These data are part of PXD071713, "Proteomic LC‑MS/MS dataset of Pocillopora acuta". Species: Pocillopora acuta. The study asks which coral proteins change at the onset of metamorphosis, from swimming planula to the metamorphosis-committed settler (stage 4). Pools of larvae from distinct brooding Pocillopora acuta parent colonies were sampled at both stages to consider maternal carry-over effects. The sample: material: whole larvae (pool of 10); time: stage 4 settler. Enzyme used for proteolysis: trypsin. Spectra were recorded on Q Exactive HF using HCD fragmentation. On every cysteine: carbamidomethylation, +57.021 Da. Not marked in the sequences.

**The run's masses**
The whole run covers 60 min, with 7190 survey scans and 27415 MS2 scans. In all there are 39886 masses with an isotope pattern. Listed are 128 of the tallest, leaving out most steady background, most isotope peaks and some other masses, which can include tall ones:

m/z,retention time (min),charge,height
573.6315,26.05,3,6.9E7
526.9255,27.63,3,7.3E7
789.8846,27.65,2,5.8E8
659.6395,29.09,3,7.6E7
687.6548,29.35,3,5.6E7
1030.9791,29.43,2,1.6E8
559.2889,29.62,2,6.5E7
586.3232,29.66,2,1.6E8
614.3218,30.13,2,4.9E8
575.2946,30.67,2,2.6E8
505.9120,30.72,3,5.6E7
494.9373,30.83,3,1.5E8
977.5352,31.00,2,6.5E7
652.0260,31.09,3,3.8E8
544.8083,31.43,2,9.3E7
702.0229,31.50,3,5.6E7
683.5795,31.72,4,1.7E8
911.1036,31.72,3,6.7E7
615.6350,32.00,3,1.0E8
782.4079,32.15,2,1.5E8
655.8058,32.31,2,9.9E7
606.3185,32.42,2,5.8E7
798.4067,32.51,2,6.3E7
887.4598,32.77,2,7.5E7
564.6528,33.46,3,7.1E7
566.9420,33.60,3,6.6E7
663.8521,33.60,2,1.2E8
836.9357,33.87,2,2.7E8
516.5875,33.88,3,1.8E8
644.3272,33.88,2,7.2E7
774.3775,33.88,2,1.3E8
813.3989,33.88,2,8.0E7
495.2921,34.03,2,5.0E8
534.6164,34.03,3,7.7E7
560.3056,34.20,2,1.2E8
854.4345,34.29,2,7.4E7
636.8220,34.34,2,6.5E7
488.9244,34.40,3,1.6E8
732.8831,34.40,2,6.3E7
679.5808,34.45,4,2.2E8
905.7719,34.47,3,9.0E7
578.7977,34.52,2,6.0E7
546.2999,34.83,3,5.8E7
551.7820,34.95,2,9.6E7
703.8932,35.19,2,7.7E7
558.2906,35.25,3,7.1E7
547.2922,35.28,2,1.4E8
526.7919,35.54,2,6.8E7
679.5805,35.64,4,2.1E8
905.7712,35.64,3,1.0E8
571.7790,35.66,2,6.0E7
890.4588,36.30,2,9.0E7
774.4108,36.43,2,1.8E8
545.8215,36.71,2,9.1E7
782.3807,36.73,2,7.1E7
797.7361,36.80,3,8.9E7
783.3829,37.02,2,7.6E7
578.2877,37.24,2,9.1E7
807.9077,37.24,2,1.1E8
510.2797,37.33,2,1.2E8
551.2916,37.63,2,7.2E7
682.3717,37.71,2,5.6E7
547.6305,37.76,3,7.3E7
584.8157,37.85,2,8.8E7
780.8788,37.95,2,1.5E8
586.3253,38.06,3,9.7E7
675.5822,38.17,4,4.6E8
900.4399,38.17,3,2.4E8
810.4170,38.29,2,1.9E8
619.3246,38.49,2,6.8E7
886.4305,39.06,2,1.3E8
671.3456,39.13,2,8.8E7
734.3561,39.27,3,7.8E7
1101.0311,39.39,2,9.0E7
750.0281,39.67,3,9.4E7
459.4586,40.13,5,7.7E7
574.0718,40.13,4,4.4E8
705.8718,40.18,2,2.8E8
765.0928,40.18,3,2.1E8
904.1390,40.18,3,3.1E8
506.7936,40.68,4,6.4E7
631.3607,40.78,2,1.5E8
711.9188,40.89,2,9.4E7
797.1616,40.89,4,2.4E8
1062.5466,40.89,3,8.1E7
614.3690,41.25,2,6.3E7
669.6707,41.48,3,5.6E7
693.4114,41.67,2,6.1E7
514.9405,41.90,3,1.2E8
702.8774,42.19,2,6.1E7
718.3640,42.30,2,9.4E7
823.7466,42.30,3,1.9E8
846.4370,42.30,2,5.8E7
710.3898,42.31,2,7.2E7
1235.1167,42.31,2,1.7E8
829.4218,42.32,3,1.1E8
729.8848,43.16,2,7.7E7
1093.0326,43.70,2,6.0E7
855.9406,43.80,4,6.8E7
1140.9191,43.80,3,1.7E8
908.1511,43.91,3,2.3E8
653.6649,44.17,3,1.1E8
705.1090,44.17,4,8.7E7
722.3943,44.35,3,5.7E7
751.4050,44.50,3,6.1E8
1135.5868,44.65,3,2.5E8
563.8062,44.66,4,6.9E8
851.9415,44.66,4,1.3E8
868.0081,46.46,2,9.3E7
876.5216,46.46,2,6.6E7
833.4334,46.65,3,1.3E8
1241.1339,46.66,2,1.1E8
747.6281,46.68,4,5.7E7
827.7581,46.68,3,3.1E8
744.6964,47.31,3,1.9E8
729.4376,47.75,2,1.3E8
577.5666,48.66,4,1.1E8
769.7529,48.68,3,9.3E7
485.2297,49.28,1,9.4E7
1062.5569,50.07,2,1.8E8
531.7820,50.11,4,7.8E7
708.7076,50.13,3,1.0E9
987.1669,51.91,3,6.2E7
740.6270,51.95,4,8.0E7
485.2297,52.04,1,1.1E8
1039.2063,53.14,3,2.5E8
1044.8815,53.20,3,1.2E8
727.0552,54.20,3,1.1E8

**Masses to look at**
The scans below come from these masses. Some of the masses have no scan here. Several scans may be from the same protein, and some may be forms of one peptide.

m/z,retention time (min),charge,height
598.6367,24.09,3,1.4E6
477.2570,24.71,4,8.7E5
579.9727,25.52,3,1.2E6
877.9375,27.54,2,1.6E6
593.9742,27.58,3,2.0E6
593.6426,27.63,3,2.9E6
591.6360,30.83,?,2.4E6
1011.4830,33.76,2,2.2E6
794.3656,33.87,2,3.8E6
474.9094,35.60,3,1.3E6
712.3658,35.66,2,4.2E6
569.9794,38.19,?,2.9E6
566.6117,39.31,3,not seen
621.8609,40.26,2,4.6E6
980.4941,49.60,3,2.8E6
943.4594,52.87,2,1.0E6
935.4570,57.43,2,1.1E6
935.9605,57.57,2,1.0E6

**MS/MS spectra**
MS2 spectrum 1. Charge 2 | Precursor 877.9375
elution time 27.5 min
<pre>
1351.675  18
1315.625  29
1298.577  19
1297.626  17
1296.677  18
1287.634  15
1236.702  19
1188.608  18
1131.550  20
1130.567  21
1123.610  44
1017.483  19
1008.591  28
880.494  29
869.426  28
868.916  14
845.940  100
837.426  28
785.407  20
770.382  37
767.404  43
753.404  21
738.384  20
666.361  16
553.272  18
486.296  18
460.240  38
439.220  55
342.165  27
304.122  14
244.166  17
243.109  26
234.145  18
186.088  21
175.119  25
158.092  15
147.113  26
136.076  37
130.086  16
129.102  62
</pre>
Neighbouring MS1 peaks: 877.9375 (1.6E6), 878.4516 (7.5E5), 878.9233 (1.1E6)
ID: NAGEM(+15.99)IDKLTLTYNR
Posterior probability: 99%
Source protein: ATP synthase subunit gamma (PMEA_00035681, A0AAU9Y2A7, Pocillopora meandrina)
Interpreted peaks: 845.940 [precursor-CH4SO²⁺], 1123.610 [y9], 767.404 [y6], 136.076 [imm Y], 880.494 [y7], 1008.591 [y8], 869.426 [precursor-NH3²⁺], 243.109 [b3], 175.119 [y1], 753.404 [y13-CH4SO²⁺], 186.088 [b2], 785.407 [y13²⁺], 1236.702 [y10], 553.272 [y4], 666.361 [y5], 158.092 [a2]

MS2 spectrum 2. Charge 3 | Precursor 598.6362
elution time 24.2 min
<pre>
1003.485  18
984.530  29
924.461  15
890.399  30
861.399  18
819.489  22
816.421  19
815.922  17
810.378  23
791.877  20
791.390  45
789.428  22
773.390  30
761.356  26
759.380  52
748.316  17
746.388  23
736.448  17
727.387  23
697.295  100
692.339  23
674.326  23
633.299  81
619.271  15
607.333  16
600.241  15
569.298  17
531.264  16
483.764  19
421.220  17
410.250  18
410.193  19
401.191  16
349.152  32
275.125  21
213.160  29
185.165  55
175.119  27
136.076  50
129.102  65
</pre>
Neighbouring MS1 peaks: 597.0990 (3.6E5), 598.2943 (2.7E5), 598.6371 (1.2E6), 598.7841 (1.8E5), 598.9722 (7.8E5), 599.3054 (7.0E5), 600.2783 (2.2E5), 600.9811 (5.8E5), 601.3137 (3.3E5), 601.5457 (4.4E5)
ID: VLARPQATM(+15.99)LPDM(+15.99)YR
Posterior probability: 90%
Source protein: Prohibitin (pdam_00010989, A0A3M6U4C7, Pocillopora damicornis)
Interpreted peaks: 697.295 [y5], 633.299 [y5-CH4SO], 185.165 [a2], 136.076 [imm Y], 349.152 [y5²⁺], 984.530 [b9], 213.160 [b2], 175.119 [y1], 810.378 [y6], 746.388 [y6-CH4SO], 819.489 [b8-H2O], 483.764 [b9-H2O²⁺], 410.250 [b8-H2O²⁺], 736.448 [b7], 421.220 [y3-CH4SO], 600.241 [y4]

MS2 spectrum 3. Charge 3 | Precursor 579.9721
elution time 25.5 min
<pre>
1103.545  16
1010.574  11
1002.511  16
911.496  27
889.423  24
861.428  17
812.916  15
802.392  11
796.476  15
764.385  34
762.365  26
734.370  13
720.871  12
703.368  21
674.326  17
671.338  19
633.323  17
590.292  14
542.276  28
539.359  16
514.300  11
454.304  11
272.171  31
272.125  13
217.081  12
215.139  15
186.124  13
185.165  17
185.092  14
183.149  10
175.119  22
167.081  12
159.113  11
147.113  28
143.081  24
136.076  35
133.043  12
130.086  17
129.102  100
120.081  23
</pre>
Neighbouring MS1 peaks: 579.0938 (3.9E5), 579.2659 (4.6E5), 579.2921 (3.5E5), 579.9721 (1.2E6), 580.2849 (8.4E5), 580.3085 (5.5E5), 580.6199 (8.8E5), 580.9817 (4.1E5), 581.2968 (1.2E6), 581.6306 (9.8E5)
ID: LPSVDSEVDEGRPPIK
Posterior probability: 99%
Source protein: MHD domain-containing protein (pdam_00013177, A0A3M6ULA4, Pocillopora damicornis)
Interpreted peaks: 129.102 [y1-H2O], 764.385 [y14²⁺], 542.276 [y15³⁺], 147.113 [y1], 911.496 [y8], 671.338 [y12²⁺], 130.086 [y1-NH3], 812.916 [y15²⁺], 796.476 [y7], 720.871 [y13²⁺], 454.304 [y4], 1010.574 [y9], 183.149 [a2]
Probably mixed in: AAEIGGHTLSGACLEPR (3+, m/z 580.29): 143.081 [b2], 175.119 [y1], 272.125 [b3], 272.171 [y2], 514.300 [y4], 674.326 [y5], 802.392 [y7], 889.423 [y8], 1002.511 [y9]

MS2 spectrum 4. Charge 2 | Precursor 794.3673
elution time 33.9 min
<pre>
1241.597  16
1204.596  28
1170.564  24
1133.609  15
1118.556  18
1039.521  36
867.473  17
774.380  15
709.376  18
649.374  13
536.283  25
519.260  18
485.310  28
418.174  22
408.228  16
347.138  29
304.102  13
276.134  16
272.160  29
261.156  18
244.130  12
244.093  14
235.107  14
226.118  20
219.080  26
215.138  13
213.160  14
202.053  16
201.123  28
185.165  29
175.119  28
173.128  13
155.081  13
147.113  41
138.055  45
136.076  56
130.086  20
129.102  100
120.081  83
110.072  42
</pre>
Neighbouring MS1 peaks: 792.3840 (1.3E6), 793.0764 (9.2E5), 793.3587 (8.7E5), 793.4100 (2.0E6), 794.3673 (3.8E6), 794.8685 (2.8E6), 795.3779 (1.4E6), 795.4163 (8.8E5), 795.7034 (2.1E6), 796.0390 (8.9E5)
ID: AM(+15.99)QAMGDFAIQFNK
Posterior probability: 99%
Source protein: AP complex subunit beta (pdam_00006900, A0A3M6TNX4, Pocillopora damicornis)
Interpreted peaks: 129.102 [y1-H2O], 120.081 [imm F], 147.113 [y1], 1039.521 [y9], 347.138 [b3], 219.080 [b2], 536.283 [y4], 1170.564 [y10], 418.174 [b4], 130.086 [y1-NH3], 261.156 [y2], 519.260 [y4-NH3], 867.473 [y7], 1241.597 [y11], 408.228 [y3], 276.134 [int QF], 155.081 [b2-CH4SO], 649.374 [y5], 244.130 [y2-NH3]

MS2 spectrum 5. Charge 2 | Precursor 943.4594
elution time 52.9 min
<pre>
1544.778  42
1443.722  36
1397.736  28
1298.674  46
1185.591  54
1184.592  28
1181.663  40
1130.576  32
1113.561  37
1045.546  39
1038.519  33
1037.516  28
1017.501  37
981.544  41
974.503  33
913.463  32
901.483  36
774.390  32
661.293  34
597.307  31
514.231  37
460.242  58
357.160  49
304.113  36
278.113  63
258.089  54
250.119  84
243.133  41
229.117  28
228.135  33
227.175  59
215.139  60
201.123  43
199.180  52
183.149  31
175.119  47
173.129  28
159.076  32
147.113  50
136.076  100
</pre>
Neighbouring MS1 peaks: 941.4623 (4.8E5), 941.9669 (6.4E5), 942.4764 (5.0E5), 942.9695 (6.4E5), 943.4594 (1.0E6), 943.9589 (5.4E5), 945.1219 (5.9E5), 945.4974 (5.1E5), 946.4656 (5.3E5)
ID: NYSEFSLASLLFYGM(+15.99)K
Posterior probability: 90%
Source protein: ATP synthase subunit gamma (PMEA_00035681, A0AAU9Y2A7, Pocillopora meandrina)
Interpreted peaks: 136.076 [imm Y], 250.119 [a2], 278.113 [b2], 147.113 [y1], 981.544 [y9-CH4SO], 1181.663 [y11-CH4SO], 1045.546 [y9], 514.231 [y4], 661.293 [y5], 974.503 [y8], 774.390 [y6], 597.307 [y5-CH4SO]

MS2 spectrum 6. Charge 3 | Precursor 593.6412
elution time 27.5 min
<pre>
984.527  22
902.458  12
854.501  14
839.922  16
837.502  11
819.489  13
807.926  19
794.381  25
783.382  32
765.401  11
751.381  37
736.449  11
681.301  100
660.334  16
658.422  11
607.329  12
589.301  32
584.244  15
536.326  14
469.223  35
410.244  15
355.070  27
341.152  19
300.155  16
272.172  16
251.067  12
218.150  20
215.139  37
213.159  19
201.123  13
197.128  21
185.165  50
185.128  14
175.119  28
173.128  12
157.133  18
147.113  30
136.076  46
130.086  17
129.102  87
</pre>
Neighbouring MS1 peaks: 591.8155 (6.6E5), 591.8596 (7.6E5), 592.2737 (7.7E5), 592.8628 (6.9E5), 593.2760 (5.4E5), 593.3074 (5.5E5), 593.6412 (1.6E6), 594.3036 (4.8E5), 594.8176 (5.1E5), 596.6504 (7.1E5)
ID: VLARPQATM(+15.99)LPDMYR at M+1
Posterior probability: 99%
Source protein: Prohibitin (pdam_00010989, A0A3M6U4C7, Pocillopora damicornis)
Interpreted peaks: 681.301 [y5], 185.165 [a2], 136.076 [imm Y], 751.381 [y13-CH4SO²⁺], 469.223 [y3], 783.382 [y13²⁺], 175.119 [y1], 794.381 [y6], 984.527 [b9], 807.926 [y14-CH4SO²⁺], 213.159 [b2], 341.152 [y5²⁺], 157.133 [int LA-CO], 839.922 [y14²⁺], 584.244 [y4], 410.244 [b8-H2O²⁺], 185.128 [int LA], 819.489 [b8-H2O], 736.449 [b7], 837.502 [b8]

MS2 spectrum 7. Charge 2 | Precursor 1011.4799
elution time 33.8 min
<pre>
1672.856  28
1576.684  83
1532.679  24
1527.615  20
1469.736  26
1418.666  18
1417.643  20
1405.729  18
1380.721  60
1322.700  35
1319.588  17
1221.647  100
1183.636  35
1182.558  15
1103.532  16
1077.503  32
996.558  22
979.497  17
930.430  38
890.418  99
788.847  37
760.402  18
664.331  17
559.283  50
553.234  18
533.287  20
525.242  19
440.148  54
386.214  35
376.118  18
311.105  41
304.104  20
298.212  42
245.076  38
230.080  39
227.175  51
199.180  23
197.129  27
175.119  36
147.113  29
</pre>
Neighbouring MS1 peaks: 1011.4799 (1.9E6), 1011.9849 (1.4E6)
ID: YM(+15.99)EIM(+15.99)TPSSSYVQNLVK
Posterior probability: 90%
Source protein: AP complex subunit beta (pdam_00006900, A0A3M6TNX4, Pocillopora damicornis)
Interpreted peaks: 1221.647 [y11], 440.148 [b3], 311.105 [b2], 1322.700 [y12], 147.113 [y1], 1469.736 [y13], 553.234 [b4], 1405.729 [y13-CH4SO]

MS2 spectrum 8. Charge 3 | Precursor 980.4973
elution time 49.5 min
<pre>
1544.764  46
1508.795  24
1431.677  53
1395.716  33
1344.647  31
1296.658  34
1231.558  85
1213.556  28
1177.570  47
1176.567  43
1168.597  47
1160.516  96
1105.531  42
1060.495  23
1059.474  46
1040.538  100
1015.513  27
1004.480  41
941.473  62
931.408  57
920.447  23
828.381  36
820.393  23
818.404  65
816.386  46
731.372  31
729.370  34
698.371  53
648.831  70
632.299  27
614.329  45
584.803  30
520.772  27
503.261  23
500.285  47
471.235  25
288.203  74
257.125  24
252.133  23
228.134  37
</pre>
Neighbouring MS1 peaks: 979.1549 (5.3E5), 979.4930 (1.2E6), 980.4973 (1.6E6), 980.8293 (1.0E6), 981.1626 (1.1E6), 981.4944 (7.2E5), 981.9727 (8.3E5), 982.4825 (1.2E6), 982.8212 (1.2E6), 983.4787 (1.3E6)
ID: RPTDTQELVQQVLSLATQDSDNPDLR
Posterior probability: 99%
Source protein: AP complex subunit beta (pdam_00006900, A0A3M6TNX4, Pocillopora damicornis)
Interpreted peaks: 1040.538 [b9], 1160.516 [y10], 1231.558 [y11], 288.203 [y2], 648.831 [b11²⁺], 941.473 [b8], 931.408 [y8], 1431.677 [y13], 698.371 [b12²⁺], 500.285 [y4], 1168.597 [b10], 1059.474 [y9], 816.386 [y7], 1544.764 [y14], 614.329 [y5], 1176.567 [y21-NH3²⁺], 228.134 [int VQ], 828.381 [b7], 1296.658 [b11], 1395.716 [b12], 1344.647 [y12], 584.803 [b10²⁺], 1213.556 [y11-H2O], 520.772 [b9²⁺], 471.235 [b8²⁺], 1508.795 [b13], 257.125 [int QQ]

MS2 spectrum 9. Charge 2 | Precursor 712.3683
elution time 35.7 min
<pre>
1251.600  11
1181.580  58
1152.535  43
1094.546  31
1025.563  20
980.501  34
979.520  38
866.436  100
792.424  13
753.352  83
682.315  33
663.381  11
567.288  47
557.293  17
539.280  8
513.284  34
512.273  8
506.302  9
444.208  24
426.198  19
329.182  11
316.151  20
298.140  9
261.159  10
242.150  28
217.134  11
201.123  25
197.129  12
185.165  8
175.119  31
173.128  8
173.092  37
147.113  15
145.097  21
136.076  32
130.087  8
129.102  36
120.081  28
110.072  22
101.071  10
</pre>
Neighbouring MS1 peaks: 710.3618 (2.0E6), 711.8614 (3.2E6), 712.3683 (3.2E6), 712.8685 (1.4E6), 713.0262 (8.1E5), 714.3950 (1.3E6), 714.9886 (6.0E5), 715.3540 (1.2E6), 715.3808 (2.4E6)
ID: GAISDILADTYQR at M+1
Posterior probability: 99%
Source protein: Amidase domain-containing protein (pdam_00023472, A0A3M6UXV3, Pocillopora damicornis)
Interpreted peaks: 866.436 [y7], 753.352 [y6], 1181.580 [y10], 567.288 [y4], 979.520 [y8], 682.315 [y5], 136.076 [imm Y], 1094.546 [y9], 175.119 [y1], 242.150 [b3], 201.123 [int IS], 444.208 [b5], 316.151 [int ISD], 426.198 [b5-H2O], 557.293 [b6], 329.182 [b4], 101.071 [a2], 298.140 [int ISD-H2O], 539.280 [b6-H2O], 173.128 [int IS-CO]

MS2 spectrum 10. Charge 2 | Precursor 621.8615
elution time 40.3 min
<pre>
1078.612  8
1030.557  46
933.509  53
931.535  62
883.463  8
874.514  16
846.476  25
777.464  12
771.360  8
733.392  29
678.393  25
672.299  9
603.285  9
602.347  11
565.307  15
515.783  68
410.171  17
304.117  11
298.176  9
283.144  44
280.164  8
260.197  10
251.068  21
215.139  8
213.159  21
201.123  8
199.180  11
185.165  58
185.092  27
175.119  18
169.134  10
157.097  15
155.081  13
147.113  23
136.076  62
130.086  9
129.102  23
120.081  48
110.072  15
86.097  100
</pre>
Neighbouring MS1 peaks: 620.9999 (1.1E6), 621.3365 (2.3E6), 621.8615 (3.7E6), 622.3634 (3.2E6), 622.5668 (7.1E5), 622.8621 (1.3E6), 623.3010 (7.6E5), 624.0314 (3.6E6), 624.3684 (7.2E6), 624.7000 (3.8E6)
ID: VLPSIMNEVLK
Posterior probability: 99%
Source protein: Prohibitin (pdam_00010989, A0A3M6U4C7, Pocillopora damicornis)
Interpreted peaks: 86.097 [imm L/I], 515.783 [y9²⁺], 185.165 [a2], 933.509 [y8], 1030.557 [y9], 733.392 [y6], 185.092 [int PS], 846.476 [y7], 147.113 [y1], 129.102 [y1-H2O], 213.159 [b2], 157.097 [int PS-CO], 602.347 [y5], 260.197 [y2], 672.299 [int PSIMNE], 130.086 [y1-NH3], 298.176 [int LPS], 280.164 [int LPS-H2O], 201.123 [int SI]

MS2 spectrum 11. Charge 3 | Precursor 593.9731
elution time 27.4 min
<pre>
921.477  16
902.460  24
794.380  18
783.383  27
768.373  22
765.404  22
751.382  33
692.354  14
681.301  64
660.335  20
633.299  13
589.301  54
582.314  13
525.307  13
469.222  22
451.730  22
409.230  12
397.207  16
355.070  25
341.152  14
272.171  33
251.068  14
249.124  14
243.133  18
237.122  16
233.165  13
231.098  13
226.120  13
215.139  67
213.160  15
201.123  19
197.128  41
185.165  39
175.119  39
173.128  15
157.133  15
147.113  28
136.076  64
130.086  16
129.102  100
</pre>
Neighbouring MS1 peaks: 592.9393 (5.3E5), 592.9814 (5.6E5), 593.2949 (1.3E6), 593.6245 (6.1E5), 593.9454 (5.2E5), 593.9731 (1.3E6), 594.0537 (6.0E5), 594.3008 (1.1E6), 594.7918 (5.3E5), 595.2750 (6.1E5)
ID: VLARPQATM(+15.99)LPDMYR at M+2
Posterior probability: 65%
Source protein: Prohibitin (pdam_00010989, A0A3M6U4C7, Pocillopora damicornis), if the peptide is right
Interpreted peaks: 681.301 [y5], 136.076 [imm Y], 185.165 [a2], 175.119 [y1], 751.382 [y13-CH4SO²⁺], 783.383 [y13²⁺], 469.222 [y3], 794.380 [y6], 213.160 [b2], 341.152 [y5²⁺]

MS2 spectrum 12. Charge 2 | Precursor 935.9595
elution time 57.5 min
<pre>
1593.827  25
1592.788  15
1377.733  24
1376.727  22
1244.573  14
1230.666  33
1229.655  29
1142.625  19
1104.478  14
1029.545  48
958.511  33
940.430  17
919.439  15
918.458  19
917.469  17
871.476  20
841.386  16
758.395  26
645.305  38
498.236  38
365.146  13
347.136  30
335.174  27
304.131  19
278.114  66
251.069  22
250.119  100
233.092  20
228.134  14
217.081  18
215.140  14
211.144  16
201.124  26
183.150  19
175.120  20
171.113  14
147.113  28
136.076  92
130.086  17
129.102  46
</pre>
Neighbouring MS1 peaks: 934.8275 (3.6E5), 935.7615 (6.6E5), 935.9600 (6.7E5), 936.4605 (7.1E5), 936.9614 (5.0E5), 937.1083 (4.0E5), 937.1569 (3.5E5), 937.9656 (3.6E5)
ID: NYSEFSLASLLFYGMK at M+1
Posterior probability: 99%
Source protein: ATP synthase subunit gamma (PMEA_00035681, A0AAU9Y2A7, Pocillopora meandrina)
Interpreted peaks: 250.119 [a2], 136.076 [imm Y], 278.114 [b2], 1029.545 [y9], 129.102 [y1-H2O], 645.305 [y5], 498.236 [y4], 1230.666 [y11 M+1], 958.511 [y8], 347.136 [b3-H2O], 1229.655 [y11], 147.113 [y1], 335.174 [y3], 758.395 [y6], 201.124 [int SL], 1377.733 [y12 M+1], 1376.727 [y12], 871.476 [y7], 1142.625 [y10], 217.081 [int SE], 130.086 [y1-NH3], 365.146 [b3]

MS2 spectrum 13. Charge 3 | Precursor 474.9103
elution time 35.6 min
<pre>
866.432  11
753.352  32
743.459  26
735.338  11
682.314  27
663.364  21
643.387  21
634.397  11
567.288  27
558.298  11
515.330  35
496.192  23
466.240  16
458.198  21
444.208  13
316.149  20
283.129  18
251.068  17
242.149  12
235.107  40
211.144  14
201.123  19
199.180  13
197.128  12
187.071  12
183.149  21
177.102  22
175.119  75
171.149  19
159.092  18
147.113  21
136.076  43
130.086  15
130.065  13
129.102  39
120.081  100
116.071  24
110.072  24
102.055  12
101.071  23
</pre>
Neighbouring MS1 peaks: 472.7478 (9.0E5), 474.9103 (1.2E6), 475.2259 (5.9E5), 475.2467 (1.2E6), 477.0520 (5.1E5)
ID: GAISDILADTYQR
Posterior probability: 99%
Source protein: Amidase domain-containing protein (pdam_00023472, A0A3M6UXV3, Pocillopora damicornis)
Interpreted peaks: 175.119 [y1], 136.076 [imm Y], 753.352 [y6], 567.288 [y4], 682.314 [y5], 101.071 [a2], 316.149 [int ISD], 466.240 [y3], 444.208 [b5], 242.149 [b3], 866.432 [y7], 735.338 [y6-H2O]

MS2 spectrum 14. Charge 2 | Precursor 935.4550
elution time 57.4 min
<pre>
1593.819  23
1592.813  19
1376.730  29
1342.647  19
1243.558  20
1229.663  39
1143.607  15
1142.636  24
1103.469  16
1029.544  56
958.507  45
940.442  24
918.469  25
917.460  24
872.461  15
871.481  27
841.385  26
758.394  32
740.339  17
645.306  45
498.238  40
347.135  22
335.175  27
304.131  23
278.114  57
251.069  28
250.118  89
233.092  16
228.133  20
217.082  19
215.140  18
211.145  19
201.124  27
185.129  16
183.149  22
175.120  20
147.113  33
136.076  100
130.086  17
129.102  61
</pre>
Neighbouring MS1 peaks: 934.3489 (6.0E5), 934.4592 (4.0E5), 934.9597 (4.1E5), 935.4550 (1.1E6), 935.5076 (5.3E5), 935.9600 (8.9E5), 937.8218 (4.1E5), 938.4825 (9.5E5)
Against scan 5, the neutral mass is about 16.01 Da lighter. Shared peaks include that scan's b2 and y1. Shifted by that mass: scan 5's y6 to 758.394, y8 to 958.507, y9 to 1029.544.
ID: NYSEFSLASLLFYGMK
Posterior probability: 99%
Source protein: ATP synthase subunit gamma (PMEA_00035681, A0AAU9Y2A7, Pocillopora meandrina)
Interpreted peaks: 136.076 [imm Y], 250.118 [a2], 129.102 [y1-H2O], 278.114 [b2], 1029.544 [y9], 958.507 [y8], 645.306 [y5], 498.238 [y4], 1229.663 [y11], 147.113 [y1], 758.394 [y6], 1376.730 [y12], 201.124 [int SL], 871.481 [y7], 335.175 [y3], 841.385 [b7], 1142.636 [y10], 1593.819 [y14 M+1], 347.135 [b3-H2O], 217.082 [int SE], 1592.813 [y14], 130.086 [y1-NH3], 185.129 [int LA]

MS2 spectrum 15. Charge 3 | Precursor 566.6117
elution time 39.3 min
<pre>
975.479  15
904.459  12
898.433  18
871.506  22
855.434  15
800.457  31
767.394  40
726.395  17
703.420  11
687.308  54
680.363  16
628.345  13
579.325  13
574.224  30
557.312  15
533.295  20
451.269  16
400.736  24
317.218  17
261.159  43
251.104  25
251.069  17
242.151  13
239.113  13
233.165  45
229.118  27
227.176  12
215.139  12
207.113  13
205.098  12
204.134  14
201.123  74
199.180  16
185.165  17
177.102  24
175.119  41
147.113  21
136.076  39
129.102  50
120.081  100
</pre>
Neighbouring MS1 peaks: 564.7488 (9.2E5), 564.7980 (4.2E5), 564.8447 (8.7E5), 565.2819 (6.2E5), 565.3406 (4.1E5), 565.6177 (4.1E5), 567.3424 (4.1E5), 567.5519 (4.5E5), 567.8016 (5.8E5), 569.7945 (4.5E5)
ID: THGDYLLMSFSEIGK
Posterior probability: 99%
Source protein: ATP synthase subunit gamma (PMEA_00035681, A0AAU9Y2A7, Pocillopora meandrina)
Interpreted peaks: 120.081 [imm F], 687.308 [b6], 129.102 [y1-H2O], 767.394 [y7], 136.076 [imm Y], 574.224 [b5], 147.113 [y1], 533.295 [y5], 898.433 [y8], 317.218 [y3], 680.363 [y6], 204.134 [y2], 239.113 [b2]

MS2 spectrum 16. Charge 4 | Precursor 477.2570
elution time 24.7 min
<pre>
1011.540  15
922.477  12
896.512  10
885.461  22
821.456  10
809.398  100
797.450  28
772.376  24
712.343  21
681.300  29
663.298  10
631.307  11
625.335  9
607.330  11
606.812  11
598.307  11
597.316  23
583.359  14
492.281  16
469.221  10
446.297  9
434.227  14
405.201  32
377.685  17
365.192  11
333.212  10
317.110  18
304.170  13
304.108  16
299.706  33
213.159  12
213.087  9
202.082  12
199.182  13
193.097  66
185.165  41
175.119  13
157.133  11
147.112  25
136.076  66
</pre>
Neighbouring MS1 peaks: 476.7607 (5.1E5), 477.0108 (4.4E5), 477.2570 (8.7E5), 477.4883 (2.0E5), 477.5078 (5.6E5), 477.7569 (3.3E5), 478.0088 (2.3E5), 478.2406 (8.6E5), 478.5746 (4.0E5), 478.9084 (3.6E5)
Compared with scan 2, this peptide measures about 112.11 Da heavier. The peaks in common include scan 2's b2. Moved by the same mass, divided by the ion's charge: scan 2's y4 to 712.343 (y5 here), y5 to 809.398 (y6 here), y5²⁺ to 405.201 (y6²⁺ here), y6 to 922.477 (y7 here).
ID: VLARPQATM(+15.99)LPDMYRK
Posterior probability: 90%
Source protein: Prohibitin (pdam_00010989, A0A3M6U4C7, Pocillopora damicornis)
Interpreted peaks: 809.398 [y6], 136.076 [imm Y], 185.165 [a2], 405.201 [y6²⁺], 147.112 [y1], 597.316 [y4], 712.343 [y5], 922.477 [y7], 213.159 [b2], 213.087 [int PD]
Probably mixed in: GYSNDVDVHISVK (3+, m/z 478.24): 333.212 [y3], 446.297 [y4], 797.450 [y7], 896.512 [y8], 1011.540 [y9]

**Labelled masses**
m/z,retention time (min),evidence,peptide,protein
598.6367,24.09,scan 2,VLARPQATM(+15.99)LPDM(+15.99)YR,Prohibitin (A0A3M6U4C7)
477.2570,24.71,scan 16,VLARPQATM(+15.99)LPDMYRK,Prohibitin (A0A3M6U4C7)
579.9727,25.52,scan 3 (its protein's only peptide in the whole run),LPSVDSEVDEGRPPIK,MHD domain-containing protein (A0A3M6ULA4) (rests on one peptide)
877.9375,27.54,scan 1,NAGEM(+15.99)IDKLTLTYNR,ATP synthase subunit gamma (A0AAU9Y2A7)
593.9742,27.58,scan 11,VLARPQATM(+15.99)LPDMYR at M+2 (uncertain),"Prohibitin (A0A3M6U4C7), if the peptide is right"
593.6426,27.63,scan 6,VLARPQATM(+15.99)LPDMYR at M+1,Prohibitin (A0A3M6U4C7)
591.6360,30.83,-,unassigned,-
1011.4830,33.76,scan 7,YM(+15.99)EIM(+15.99)TPSSSYVQNLVK,AP complex subunit beta (A0A3M6TNX4)
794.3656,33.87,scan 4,AM(+15.99)QAMGDFAIQFNK,AP complex subunit beta (A0A3M6TNX4)
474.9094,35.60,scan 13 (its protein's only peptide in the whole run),GAISDILADTYQR,Amidase domain-containing protein (A0A3M6UXV3) (rests on one peptide)
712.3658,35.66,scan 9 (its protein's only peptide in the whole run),GAISDILADTYQR at M+1,Amidase domain-containing protein (A0A3M6UXV3) (rests on one peptide)
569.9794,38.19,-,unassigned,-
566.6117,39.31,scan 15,THGDYLLMSFSEIGK,ATP synthase subunit gamma (A0AAU9Y2A7)
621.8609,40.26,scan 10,VLPSIMNEVLK,Prohibitin (A0A3M6U4C7)
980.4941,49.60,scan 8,RPTDTQELVQQVLSLATQDSDNPDLR,AP complex subunit beta (A0A3M6TNX4)
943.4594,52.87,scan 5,NYSEFSLASLLFYGM(+15.99)K,ATP synthase subunit gamma (A0AAU9Y2A7)
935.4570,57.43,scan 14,NYSEFSLASLLFYGMK,ATP synthase subunit gamma (A0AAU9Y2A7)
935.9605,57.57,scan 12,NYSEFSLASLLFYGMK at M+1,ATP synthase subunit gamma (A0AAU9Y2A7)

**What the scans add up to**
- Scans 1, 5, 12, 14 and 15: 3 peptides of ATP synthase subunit gamma (PMEA_00035681, A0AAU9Y2A7, Pocillopora meandrina). These scans cover residues 145-159, 231-246 and 266-280 of its 301 residues.
- Scans 2, 6, 10 and 16: 3 peptides of Prohibitin (pdam_00010989, A0A3M6U4C7, Pocillopora damicornis). These scans cover residues 107-122 and 131-141 of its 275 residues. Scan 11 may belong here too.
- Scans 4, 7 and 8: 3 peptides of AP complex subunit beta (pdam_00006900, A0A3M6TNX4, Pocillopora damicornis). These scans cover residues 277-293, 506-531 and 764-777 of its 955 residues.